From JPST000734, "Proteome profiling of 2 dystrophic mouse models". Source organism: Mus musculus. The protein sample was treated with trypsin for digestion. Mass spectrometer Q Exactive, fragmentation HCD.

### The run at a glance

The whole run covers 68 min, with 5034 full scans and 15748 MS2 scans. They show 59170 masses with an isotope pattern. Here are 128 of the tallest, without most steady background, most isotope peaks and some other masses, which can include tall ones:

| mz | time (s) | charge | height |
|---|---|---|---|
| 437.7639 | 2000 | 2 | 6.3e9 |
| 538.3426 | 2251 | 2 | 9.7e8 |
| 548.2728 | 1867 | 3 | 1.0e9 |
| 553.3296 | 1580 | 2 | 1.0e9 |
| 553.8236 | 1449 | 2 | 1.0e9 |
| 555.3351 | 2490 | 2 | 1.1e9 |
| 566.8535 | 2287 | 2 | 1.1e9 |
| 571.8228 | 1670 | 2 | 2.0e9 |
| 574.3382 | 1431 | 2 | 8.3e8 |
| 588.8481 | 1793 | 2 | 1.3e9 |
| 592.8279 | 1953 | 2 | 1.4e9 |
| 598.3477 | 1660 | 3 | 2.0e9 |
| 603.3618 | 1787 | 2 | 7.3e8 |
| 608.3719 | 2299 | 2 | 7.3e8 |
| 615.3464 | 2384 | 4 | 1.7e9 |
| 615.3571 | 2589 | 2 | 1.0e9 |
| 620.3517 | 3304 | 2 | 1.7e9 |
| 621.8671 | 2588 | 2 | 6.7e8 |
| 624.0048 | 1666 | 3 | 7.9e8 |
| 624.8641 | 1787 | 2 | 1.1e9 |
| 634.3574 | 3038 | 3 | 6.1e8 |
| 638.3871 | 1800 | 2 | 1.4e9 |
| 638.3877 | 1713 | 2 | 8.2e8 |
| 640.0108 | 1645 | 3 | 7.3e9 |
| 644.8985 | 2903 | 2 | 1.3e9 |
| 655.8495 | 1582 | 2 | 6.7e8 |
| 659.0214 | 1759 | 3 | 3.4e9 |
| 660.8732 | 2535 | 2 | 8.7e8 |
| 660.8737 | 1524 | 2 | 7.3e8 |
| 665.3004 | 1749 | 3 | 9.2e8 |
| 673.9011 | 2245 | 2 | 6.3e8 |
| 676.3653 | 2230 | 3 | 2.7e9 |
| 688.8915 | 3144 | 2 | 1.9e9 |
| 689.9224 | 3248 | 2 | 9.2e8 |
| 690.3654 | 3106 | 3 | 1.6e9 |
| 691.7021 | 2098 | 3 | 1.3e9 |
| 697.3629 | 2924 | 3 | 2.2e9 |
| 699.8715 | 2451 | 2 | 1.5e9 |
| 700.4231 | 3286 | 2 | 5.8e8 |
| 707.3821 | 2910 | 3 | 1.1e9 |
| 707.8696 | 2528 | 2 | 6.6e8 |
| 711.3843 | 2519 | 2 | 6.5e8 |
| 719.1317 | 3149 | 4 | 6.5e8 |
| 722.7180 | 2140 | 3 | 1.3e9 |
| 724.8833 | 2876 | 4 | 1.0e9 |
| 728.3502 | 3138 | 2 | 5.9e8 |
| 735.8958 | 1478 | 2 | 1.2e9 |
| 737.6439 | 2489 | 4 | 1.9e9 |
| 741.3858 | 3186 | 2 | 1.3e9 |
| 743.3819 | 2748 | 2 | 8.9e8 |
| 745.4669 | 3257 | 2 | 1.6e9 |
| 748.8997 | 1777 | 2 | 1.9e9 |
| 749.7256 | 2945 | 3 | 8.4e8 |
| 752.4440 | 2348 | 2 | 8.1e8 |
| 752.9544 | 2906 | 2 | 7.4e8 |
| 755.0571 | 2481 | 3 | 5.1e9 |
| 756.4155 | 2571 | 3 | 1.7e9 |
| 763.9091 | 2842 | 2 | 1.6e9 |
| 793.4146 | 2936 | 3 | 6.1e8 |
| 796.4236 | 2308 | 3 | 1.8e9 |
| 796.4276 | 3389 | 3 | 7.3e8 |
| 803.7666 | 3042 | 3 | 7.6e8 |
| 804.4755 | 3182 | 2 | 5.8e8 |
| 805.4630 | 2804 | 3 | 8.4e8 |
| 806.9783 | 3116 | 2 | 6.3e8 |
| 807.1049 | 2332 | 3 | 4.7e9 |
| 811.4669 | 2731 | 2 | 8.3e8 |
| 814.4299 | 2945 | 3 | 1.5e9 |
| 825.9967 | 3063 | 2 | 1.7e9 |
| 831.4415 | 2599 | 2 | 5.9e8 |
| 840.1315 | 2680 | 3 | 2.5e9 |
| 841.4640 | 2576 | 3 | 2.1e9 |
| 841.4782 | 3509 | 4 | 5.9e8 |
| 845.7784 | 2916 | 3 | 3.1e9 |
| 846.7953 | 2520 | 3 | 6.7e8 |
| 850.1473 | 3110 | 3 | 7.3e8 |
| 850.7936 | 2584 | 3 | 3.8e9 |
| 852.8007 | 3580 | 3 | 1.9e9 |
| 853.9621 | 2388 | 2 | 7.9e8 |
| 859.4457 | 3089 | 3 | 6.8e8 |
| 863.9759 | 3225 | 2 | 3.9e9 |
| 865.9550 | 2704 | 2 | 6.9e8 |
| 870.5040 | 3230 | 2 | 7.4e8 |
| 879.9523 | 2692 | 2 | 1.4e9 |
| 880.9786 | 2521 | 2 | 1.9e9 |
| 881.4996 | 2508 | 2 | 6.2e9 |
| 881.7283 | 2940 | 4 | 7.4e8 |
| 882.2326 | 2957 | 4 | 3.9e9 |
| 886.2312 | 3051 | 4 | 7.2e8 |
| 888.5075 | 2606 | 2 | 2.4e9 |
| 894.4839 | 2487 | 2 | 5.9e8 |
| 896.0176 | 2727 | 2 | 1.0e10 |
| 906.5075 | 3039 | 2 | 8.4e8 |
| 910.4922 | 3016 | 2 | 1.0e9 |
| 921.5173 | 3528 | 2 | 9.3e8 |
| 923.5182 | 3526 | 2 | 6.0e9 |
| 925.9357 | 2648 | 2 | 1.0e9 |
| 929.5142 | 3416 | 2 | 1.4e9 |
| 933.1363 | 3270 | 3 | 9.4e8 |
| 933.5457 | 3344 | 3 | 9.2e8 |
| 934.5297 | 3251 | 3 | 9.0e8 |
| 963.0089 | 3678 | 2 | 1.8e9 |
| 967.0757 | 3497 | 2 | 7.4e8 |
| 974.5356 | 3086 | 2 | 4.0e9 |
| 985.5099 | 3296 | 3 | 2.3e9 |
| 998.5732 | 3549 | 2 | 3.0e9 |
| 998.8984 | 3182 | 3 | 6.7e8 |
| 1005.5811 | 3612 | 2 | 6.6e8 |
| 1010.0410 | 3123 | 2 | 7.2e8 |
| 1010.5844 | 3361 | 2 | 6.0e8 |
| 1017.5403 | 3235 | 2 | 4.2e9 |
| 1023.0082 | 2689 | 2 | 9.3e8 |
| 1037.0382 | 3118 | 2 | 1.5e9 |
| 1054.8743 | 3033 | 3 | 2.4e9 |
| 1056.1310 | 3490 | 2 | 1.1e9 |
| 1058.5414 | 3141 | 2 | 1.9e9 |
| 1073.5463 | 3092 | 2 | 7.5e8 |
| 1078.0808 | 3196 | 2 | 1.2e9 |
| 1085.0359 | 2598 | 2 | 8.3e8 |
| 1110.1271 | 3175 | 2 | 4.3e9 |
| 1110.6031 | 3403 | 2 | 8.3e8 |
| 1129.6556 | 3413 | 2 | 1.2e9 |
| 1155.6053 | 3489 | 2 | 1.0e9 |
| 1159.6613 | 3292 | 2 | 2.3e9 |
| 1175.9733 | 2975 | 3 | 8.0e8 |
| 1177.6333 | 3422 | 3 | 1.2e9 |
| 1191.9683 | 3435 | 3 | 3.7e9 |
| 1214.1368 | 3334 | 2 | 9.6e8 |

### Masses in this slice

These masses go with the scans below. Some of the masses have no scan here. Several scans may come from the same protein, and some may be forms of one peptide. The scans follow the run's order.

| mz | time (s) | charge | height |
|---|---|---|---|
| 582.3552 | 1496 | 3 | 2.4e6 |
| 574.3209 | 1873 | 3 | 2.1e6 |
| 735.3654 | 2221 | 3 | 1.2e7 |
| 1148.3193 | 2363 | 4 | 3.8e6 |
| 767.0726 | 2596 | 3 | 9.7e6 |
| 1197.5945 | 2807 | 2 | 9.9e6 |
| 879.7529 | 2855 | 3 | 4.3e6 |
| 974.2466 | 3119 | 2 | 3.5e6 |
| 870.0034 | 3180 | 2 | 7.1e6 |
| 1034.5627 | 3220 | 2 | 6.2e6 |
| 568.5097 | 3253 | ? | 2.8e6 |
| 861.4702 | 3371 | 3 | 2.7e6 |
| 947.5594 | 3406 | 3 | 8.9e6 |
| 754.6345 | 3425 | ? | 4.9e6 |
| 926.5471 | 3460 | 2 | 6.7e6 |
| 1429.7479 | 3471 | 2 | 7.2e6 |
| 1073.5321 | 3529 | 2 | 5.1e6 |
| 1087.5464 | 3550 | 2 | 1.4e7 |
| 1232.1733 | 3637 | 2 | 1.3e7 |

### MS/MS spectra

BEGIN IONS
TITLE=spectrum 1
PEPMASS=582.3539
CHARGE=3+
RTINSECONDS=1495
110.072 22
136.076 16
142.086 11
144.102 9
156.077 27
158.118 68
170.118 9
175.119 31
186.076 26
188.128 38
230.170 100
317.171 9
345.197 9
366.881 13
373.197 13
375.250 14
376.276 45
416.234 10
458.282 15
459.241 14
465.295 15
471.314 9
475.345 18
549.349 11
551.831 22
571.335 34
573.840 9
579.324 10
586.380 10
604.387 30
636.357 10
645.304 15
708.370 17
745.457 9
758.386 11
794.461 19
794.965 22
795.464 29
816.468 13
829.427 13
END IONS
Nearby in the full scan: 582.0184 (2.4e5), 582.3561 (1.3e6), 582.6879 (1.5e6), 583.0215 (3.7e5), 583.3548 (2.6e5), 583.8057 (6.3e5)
Call: (tmt)-K(succ)K(tmt)NPDEVK(tmt)
Match probability: 0.90
Source protein: Parvalbumin alpha (Pvalb, P32848)
Annotated peaks: 230.170: tag ion, 376.276: y1, 458.282: b1, 465.295: b3(2+), 475.345: y2, 571.335: b5(2+), 586.380: y3-H2O, 604.387: y3, 816.468: y5

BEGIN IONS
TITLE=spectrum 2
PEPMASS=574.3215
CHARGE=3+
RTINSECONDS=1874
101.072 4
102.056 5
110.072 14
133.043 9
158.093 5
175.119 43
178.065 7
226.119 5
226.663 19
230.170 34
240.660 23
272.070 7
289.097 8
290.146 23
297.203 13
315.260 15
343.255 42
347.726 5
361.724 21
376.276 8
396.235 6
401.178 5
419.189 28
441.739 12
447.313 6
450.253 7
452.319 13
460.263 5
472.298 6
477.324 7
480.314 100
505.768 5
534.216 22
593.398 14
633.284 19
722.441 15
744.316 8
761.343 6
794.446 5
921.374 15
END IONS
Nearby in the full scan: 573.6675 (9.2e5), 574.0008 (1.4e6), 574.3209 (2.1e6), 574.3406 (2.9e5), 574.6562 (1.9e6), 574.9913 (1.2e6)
Call: unassigned

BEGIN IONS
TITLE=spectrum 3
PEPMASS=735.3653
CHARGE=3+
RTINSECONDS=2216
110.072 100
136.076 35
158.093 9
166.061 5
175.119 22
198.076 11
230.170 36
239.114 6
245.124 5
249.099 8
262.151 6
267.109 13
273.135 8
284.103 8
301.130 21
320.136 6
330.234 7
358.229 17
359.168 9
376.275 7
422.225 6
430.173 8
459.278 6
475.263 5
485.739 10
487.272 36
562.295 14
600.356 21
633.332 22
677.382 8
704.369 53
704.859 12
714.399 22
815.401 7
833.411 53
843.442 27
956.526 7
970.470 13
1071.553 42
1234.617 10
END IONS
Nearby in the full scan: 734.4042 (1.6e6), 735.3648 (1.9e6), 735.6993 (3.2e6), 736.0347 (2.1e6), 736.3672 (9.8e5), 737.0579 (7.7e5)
Call: (tmt)-QELNELDYHEAASVNSR
Match probability: 0.99
Source protein: Alpha-actinin-3 (Actn3, O88990)
Annotated peaks: 110.072: immonium H, 136.076: immonium Y, 158.093: y1-NH3, 175.119: y1, 230.170: tag ion, 239.114: internal HE-CO, 245.124: y2-NH3, 249.099: internal HE-H2O, 262.151: y2, 267.109: internal HE, 273.135: y5-NH3(2+), 301.130: internal YH, 330.234: a1, 358.229: b1, 359.168: y3-NH3, 430.173: internal YHE, 459.278: a2, 475.263: y4, 485.739: y9(2+), 487.272: b2, 562.295: y5, 600.356: b3, 633.332: y6, 704.369: y7, 714.399: b4, 815.401: y8-H2O, 833.411: y8, 843.442: b5, 956.526: b6, 970.470: y9, 1071.553: b7, 1234.617: b8

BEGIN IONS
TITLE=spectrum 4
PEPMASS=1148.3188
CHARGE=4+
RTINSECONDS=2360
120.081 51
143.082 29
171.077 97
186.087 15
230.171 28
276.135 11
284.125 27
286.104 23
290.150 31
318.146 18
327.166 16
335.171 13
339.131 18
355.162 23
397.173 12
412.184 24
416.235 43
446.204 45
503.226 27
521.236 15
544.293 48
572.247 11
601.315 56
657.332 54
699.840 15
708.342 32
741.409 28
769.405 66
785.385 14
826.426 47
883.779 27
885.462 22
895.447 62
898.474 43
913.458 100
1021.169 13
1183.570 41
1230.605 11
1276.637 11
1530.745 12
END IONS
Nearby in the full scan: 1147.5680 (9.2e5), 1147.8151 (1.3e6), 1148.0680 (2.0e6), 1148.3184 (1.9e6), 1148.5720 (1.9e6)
Call: unknown

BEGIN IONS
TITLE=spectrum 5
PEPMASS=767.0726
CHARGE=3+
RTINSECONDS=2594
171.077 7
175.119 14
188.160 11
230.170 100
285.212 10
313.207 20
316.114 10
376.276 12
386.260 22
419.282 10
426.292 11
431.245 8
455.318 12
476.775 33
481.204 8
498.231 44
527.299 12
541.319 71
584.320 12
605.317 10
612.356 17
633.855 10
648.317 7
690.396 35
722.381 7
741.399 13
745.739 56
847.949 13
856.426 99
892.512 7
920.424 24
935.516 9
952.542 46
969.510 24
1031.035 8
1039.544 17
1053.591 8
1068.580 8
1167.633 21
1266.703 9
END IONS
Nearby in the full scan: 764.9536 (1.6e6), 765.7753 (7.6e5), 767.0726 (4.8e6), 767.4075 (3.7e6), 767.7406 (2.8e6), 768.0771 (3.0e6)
Call: (tmt)-M(ox)LDAEDIVNTPK(tmt)PD(-h2o)ER
Match probability: 0.75
Alternatives: (tmt)-M(ox)LDAEDIVNTPK(tmt)PDE(-h2o)R (prob. 0.10)
Source protein: Alpha-actinin-2 (Actn2, Q9JI91)
Annotated peaks for the leading candidate: 175.119: y1, 230.170: tag ion, 316.114: internal DAE, 426.292: b2-CH4SO, 476.775: y6(2+), 481.204: y4-NH3, 498.231: y4, 527.299: y7(2+), 541.319: b3-CH4SO, 584.320: y8(2+), 605.317: b3, 612.356: b4-CH4SO, 633.855: y9(2+), 690.396: y10(2+), 741.399: b5-CH4SO, 745.739: prec-CH4SO(3+), 847.949: y13(2+), 856.426: b6-CH4SO, 920.424: b6, 935.516: y6-NH3, 952.542: y6, 969.510: b7-CH4SO, 1053.591: y7, 1068.580: b8-CH4SO, 1167.633: y8, 1266.703: y9

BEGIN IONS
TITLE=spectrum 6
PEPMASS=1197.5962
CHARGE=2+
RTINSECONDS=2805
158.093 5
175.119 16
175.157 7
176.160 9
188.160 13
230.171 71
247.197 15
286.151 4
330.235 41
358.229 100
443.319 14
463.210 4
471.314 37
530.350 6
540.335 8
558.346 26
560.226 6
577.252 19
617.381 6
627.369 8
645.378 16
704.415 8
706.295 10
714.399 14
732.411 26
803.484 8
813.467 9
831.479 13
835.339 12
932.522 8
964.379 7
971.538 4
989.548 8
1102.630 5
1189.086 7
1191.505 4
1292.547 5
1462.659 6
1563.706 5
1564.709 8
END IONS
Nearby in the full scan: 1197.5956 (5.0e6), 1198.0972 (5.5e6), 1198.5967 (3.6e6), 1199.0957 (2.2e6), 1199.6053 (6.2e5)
Call: (tmt)-QLSSSVTGLTNIEEENC(cam)QR
Match probability: 0.99
Source protein: Ras GTPase-activating-like protein IQGAP1 (Iqgap1, Q9JKF1)
Annotated peaks: 158.093: y1-NH3, 175.119: y1, 230.171: tag ion, 286.151: y2-NH3, 330.235: a1, 358.229: b1, 443.319: a2, 463.210: y3, 471.314: b2, 530.350: a3, 540.335: b3-H2O, 558.346: b3, 560.226: y4-NH3, 577.252: y4, 617.381: a4, 627.369: b4-H2O, 645.378: b4, 704.415: a5, 706.295: y5, 714.399: b5-H2O, 732.411: b5, 803.484: a6, 813.467: b6-H2O, 831.479: b6, 835.339: y6, 932.522: b7, 964.379: y7, 971.538: b8-H2O, 989.548: b8, 1102.630: b9, 1189.086: prec-NH3(2+), 1191.505: y9, 1292.547: y10, 1462.659: y12, 1563.706: y13, 1564.709: y13 13C

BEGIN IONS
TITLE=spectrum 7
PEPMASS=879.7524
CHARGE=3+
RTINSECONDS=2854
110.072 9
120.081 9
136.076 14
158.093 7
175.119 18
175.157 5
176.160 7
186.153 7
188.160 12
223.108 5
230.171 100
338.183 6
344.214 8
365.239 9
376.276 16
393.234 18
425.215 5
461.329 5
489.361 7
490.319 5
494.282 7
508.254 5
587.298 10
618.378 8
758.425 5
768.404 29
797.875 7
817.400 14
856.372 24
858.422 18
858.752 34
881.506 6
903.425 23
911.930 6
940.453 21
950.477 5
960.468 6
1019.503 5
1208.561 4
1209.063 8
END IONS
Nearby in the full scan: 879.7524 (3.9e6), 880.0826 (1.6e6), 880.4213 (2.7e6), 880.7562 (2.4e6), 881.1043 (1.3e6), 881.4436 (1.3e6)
Call: (tmt)-YTSC(cam)DTGFK(tmt)DGDLFM(ox)SYR
Match probability: 0.90
Source protein: Cytosolic purine 5'-nucleotidase (Nt5c2, Q3V1L4)
Annotated peaks: 120.081: immonium F, 136.076: immonium Y, 158.093: y1-NH3, 175.119: y1, 230.171: tag ion, 338.183: y2, 365.239: a1, 393.234: b1, 425.215: y3, 494.282: b2, 508.254: y4-CH4SO, 768.404: y6-CH4SO, 817.400: b10(2+), 856.372: b5, 858.422: prec-CH4SO(3+), 858.752: prec-CH4SO(3+) 13C, 903.425: b12(2+), 940.453: y8-CH4SO

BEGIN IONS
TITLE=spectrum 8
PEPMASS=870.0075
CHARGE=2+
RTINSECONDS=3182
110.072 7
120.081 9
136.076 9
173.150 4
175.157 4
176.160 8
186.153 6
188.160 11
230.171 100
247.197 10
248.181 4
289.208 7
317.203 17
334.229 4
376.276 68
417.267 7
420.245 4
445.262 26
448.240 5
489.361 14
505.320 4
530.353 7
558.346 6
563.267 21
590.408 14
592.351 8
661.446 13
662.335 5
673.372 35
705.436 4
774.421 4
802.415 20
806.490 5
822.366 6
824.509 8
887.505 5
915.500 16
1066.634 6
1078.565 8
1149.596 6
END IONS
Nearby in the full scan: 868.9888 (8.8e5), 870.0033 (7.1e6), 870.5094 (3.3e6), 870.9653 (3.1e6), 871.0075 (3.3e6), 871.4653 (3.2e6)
Call: (tmt)-SQIDELYATIK(tmt)
Match probability: 0.99
Source protein: Long-chain-fatty-acid--CoA ligase 1 (Acsl1, P41216)
Annotated peaks: 136.076: immonium Y, 230.171: tag ion, 289.208: a1, 317.203: b1, 376.276: y1, 417.267: a2, 445.262: b2, 489.361: y2, 530.353: a3, 558.346: b3, 590.408: y3, 661.446: y4, 673.372: b4, 774.421: a5, 802.415: b5, 824.509: y5, 887.505: a6, 915.500: b6, 1066.634: y7, 1078.565: b7, 1149.596: b8

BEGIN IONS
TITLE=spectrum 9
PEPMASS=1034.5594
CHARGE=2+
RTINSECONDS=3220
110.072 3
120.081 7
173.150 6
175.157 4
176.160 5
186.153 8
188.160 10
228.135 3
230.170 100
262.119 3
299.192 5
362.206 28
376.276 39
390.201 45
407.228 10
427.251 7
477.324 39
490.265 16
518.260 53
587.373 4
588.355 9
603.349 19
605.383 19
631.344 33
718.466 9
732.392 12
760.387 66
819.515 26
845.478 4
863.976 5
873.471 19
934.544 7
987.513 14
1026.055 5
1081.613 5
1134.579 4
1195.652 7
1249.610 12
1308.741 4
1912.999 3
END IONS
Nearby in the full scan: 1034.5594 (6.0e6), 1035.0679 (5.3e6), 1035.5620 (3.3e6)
Call: (tmt)-C(cam)QLEINFN(deam)TLQTK(tmt)
Match probability: 0.99
Source protein: Alpha-actinin-3 (Actn3, O88990) (or a close relative)
Annotated peaks: 120.081: immonium F, 228.135: internal IN, 230.170: tag ion, 262.119: internal NF, 362.206: a1, 376.276: y1, 390.201: b1, 477.324: y2, 490.265: a2, 518.260: b2, 587.373: y3-H2O, 588.355: y3-NH3, 603.349: a3, 605.383: y3, 631.344: b3, 718.466: y4, 732.392: a4, 760.387: b4, 819.515: y5, 845.478: a5, 873.471: b5, 934.544: y6, 987.513: b6, 1026.055: prec-NH3(2+), 1081.613: y7, 1134.579: b7, 1195.652: y8, 1249.610: b8, 1308.741: y9

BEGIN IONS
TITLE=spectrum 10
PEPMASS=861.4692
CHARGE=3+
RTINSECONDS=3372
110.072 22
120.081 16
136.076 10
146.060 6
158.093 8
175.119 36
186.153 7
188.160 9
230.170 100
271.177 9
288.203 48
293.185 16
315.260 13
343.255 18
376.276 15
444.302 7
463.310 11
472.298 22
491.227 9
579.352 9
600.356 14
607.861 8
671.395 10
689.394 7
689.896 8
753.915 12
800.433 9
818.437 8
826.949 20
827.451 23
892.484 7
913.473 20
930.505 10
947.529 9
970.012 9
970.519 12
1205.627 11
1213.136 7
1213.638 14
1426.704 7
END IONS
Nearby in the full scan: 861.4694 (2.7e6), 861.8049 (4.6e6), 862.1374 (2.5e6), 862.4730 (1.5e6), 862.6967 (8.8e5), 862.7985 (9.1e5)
Call: (tmt)-LEQAEK(tmt)GYEEW(kyn)LLNEIR
Match probability: 0.90
Source protein: Alpha-actinin-2 (Actn2, Q9JI91) (or a close relative)
Annotated peaks: 136.076: immonium Y, 158.093: y1-NH3, 175.119: y1, 230.170: tag ion, 271.177: y2-NH3, 288.203: y2, 315.260: a1, 343.255: b1, 444.302: a2, 472.298: b2, 579.352: b6(2+), 600.356: b3, 607.861: b7(2+), 671.395: b4, 689.394: b8(2+), 689.896: b8(2+) 13C, 753.915: b9(2+), 800.433: b5, 818.437: b10(2+), 913.473: b11(2+), 930.505: y7-NH3, 947.529: y7, 970.012: b12(2+), 970.519: b12(2+) 13C, 1205.627: y9

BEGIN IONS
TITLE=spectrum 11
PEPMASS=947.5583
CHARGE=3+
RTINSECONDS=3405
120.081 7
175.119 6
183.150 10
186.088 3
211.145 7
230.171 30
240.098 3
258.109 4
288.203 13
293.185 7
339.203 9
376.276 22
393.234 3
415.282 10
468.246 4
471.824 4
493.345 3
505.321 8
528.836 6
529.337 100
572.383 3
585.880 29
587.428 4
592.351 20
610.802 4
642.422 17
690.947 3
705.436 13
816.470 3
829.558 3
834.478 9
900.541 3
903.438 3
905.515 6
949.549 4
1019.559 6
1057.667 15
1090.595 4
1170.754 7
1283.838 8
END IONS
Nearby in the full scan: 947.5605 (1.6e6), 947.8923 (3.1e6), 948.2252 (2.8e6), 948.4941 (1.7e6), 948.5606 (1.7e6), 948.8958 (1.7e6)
Call: (tmt)-K(tmt)LELDILPLQEANAELSEK(tmt)
Match probability: 0.99
Source protein: Nucleoprotein TPR (Tpr, F6ZDS4)
Annotated peaks: 183.150: internal LP-CO, 186.088: internal AN, 211.145: internal LP, 230.171: tag ion, 240.098: internal QE-H2O, 258.109: internal QE, 339.203: internal PLQ, 376.276: y1, 415.282: b3(2+), 468.246: internal PLQE, 471.824: b4(2+), 505.321: y2, 529.337: b5(2+), 585.880: b6(2+), 587.428: b1, 592.351: y3, 642.422: b7(2+), 690.947: b8(2+), 705.436: y4, 816.470: y5-H2O, 829.558: b3, 834.478: y5, 905.515: y6, 1019.559: y7, 1057.667: b5, 1090.595: y8, 1170.754: b6, 1283.838: b7

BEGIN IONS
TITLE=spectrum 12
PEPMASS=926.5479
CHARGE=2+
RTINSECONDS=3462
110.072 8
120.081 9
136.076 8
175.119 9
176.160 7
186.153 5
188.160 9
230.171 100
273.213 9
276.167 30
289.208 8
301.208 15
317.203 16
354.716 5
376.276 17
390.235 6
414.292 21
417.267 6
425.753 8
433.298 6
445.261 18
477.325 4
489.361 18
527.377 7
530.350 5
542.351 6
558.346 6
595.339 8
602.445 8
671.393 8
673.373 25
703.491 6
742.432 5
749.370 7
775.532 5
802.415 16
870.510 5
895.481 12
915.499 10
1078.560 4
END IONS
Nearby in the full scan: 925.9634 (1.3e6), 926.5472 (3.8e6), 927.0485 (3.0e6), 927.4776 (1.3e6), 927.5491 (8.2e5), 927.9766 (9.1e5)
Against scan 8, the neutral mass is about 113.08 Da heavier. Recurring here: scan 8's b1, b2, b3, b4, b5, b6 and b7. Moved by the same mass: that scan's y1 to 489.361 (y2 here), y2 to 602.445 (y3 here), y3 to 703.491 (y4 here).
Call: (tmt)-SQIDELYATIK(tmt)I
Match probability: 0.99
Source protein: Long-chain-fatty-acid--CoA ligase 1 (Acsl1, P41216)
Annotated peaks: 136.076: immonium Y, 230.171: tag ion, 289.208: a1, 317.203: b1, 417.267: a2, 445.261: b2, 489.361: y2, 530.350: a3, 558.346: b3, 602.445: y3, 673.373: b4, 703.491: y4, 802.415: b5, 915.499: b6, 1078.560: b7

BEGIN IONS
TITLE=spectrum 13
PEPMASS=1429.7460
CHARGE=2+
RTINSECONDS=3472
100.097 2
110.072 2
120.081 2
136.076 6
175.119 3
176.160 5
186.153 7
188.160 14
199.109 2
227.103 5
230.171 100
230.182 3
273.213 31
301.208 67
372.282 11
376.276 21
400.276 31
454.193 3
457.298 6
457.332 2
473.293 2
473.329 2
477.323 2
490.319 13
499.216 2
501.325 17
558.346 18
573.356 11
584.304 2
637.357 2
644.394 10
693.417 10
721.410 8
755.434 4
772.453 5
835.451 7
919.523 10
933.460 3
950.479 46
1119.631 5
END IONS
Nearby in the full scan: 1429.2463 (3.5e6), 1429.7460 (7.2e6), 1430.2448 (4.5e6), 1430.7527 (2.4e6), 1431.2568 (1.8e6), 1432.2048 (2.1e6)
Call: (tmt)-AVTGYNDPETGNIISLFQAM(ox)NK(tmt) isolated at M+1
Match probability: 0.85
Source protein: Desmoplakin (Dsp, E9Q557)
Annotated peaks: 120.081: immonium F, 136.076: immonium Y, 199.109: internal PE-CO, 227.103: internal PE, 230.171: tag ion, 273.213: a1, 301.208: b1, 372.282: a2, 376.276: y1, 400.276: b2, 473.293: y2-NH3, 473.329: a3, 490.319: y2, 499.216: internal PETGN, 501.325: b3, 558.346: b4, 573.356: y3-CH4SO, 637.357: y3, 644.394: y4-CH4SO, 693.417: a5, 721.410: b5, 772.453: y5-CH4SO, 835.451: b6, 919.523: y6-CH4SO, 933.460: b7-NH3, 950.479: b7, 1119.631: y8-CH4SO

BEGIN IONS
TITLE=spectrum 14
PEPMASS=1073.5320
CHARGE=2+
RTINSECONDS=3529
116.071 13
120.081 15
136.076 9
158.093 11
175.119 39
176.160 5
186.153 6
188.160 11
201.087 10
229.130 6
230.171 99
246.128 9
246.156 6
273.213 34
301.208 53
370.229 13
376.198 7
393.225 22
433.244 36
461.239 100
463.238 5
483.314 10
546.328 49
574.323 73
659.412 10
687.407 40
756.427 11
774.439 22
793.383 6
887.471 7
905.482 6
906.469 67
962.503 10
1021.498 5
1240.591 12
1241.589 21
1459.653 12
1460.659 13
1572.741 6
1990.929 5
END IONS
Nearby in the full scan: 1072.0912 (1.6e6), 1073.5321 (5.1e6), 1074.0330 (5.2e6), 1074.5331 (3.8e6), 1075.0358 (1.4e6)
Call: (tmt)-AC(cam)LISMGYDLGE(me)AEFAR
Match probability: 0.45
Alternatives: (tmt)-AC(cam)LISMGYDLGEAE(me)FAR (prob. 0.45)
Source protein: Alpha-actinin-2 (Actn2, Q9JI91)
Annotated peaks for the leading candidate: 120.081: immonium F, 136.076: immonium Y, 158.093: y1-NH3, 175.119: y1, 201.087: internal GE(me), 229.130: y2-NH3, 230.171: tag ion, 246.156: y2, 273.213: a1, 301.208: b1, 376.198: y3-NH3, 393.225: y3, 433.244: a2, 461.239: b2, 546.328: a3, 574.323: b3, 659.412: a4, 687.407: b4, 756.427: b5-H2O, 774.439: b5, 793.383: y7, 887.471: b6-H2O, 905.482: b6, 906.469: y8, 962.503: b7, 1021.498: y9, 1240.591: b9, 1241.589: y11, 1459.653: y13, 1460.659: y13 13C, 1572.741: y14

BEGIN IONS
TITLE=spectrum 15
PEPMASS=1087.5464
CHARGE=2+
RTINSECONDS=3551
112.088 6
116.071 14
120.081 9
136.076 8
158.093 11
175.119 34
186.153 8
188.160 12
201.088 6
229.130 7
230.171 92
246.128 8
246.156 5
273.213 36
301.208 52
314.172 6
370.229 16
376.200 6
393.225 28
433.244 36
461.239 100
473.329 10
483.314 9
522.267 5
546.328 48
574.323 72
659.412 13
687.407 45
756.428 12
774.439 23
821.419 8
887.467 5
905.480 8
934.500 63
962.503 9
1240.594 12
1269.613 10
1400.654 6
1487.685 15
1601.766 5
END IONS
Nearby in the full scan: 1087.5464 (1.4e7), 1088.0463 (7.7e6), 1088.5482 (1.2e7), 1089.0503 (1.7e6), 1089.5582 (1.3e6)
Call: (tmt)-AC(cam)LISMGYDLGE(me)VEFAR
Match probability: 0.80
Alternatives: (tmt)-AC(cam)LISMGYDLGEVE(me)FAR (prob. 0.05)
Source protein: Alpha-actinin-3 (Actn3, O88990)
Annotated peaks for the leading candidate: 112.088: immonium R-NH3, 120.081: immonium F, 136.076: immonium Y, 158.093: y1-NH3, 175.119: y1, 201.088: internal GE(me), 229.130: y2-NH3, 230.171: tag ion, 246.156: y2, 273.213: a1, 301.208: b1, 314.172: internal LGE(me), 376.200: y3-NH3, 393.225: y3, 433.244: a2, 461.239: b2, 522.267: y4, 546.328: a3, 574.323: b3, 659.412: a4, 687.407: b4, 756.428: b5-H2O, 774.439: b5, 821.419: y7, 887.467: b6-H2O, 905.480: b6, 934.500: y8, 962.503: b7, 1240.594: b9, 1269.613: y11, 1400.654: y12, 1487.685: y13

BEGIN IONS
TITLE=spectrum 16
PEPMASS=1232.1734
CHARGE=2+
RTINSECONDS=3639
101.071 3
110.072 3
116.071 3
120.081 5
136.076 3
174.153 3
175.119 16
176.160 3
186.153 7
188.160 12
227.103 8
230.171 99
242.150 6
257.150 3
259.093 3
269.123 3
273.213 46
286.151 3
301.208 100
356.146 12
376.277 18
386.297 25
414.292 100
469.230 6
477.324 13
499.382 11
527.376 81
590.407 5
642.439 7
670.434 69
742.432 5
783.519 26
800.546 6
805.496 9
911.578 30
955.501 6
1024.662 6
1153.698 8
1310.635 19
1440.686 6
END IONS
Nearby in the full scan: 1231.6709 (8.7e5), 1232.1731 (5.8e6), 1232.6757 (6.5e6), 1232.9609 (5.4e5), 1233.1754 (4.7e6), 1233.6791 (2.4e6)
Call: (tmt)-ALLE(me)LQLEPEELYQTFQR
Match probability: 0.45
Alternatives: (tmt)-ALLE(me)LQLEPEEIYQTFQR (prob. 0.45)
Source protein: Elongation factor 2 (Eef2, P58252)
Annotated peaks for the leading candidate: 101.071: immonium Q, 120.081: immonium F, 136.076: immonium Y, 175.119: y1, 227.103: internal EP, 230.171: tag ion, 242.150: internal LQ, 257.150: internal LE(me), 259.093: internal EE, 273.213: a1, 286.151: y2-NH3, 301.208: b1, 356.146: internal EPE, 386.297: a2, 414.292: b2, 469.230: internal LEPE, 499.382: a3, 527.376: b3, 642.439: a4, 670.434: b4, 783.519: b5, 911.578: b6, 955.501: y7, 1024.662: b7, 1153.698: b8, 1310.635: y10

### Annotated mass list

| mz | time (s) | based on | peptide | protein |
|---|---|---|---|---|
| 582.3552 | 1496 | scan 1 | (tmt)-K(succ)K(tmt)NPDEVK(tmt) | Pvalb |
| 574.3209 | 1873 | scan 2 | no label | - |
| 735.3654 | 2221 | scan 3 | (tmt)-QELNELDYHEAASVNSR | Actn3 |
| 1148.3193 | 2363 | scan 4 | no label | - |
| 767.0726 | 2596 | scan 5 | (tmt)-M(ox)LDAEDIVNTPK(tmt)PD(-h2o)ER (site uncertain) | Actn2 |
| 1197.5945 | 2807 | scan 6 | (tmt)-QLSSSVTGLTNIEEENC(cam)QR | Iqgap1 |
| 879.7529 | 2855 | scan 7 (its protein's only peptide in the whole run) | (tmt)-YTSC(cam)DTGFK(tmt)DGDLFM(ox)SYR | Nt5c2 (rests on one peptide) |
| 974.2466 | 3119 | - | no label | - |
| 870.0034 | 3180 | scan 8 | (tmt)-SQIDELYATIK(tmt) | Acsl1 |
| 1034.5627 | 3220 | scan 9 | (tmt)-C(cam)QLEINFN(deam)TLQTK(tmt) | Actn3 (or a close relative) |
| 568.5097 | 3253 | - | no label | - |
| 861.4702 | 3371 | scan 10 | (tmt)-LEQAEK(tmt)GYEEW(kyn)LLNEIR | Actn2 (or a close relative) |
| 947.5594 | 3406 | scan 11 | (tmt)-K(tmt)LELDILPLQEANAELSEK(tmt) | Tpr |
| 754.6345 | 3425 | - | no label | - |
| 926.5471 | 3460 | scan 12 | (tmt)-SQIDELYATIK(tmt)I | Acsl1 |
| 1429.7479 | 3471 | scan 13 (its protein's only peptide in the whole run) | (tmt)-AVTGYNDPETGNIISLFQAM(ox)NK(tmt) isolated at M+1 | Dsp (rests on one peptide) |
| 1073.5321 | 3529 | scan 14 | (tmt)-AC(cam)LISMGYDLGE(me)AEFAR (site uncertain) | Actn2 |
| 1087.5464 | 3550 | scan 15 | (tmt)-AC(cam)LISMGYDLGE(me)VEFAR (site uncertain) | Actn3 |
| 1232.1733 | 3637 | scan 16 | (tmt)-ALLE(me)LQLEPEELYQTFQR (I or L uncertain) | Eef2 |

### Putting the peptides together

- Scans 3, 9 and 15: 3 peptides of Alpha-actinin-3 (Actn3, O88990). These scans cover residues 345-357, 472-488 and 786-802 of its 900 residues. 1 of the peptides could also come from a close relative.
- Scans 5, 10 and 14: 3 peptides of Alpha-actinin-2 (Actn2, Q9JI91). These scans cover residues 228-243, 378-394 and 780-796 of its 894 residues. 1 of the peptides could also come from a close relative.
- Scans 8 and 12: 2 peptides of Long-chain-fatty-acid--CoA ligase 1 (Acsl1, P41216). These scans cover residues 688-699 of its 699 residues.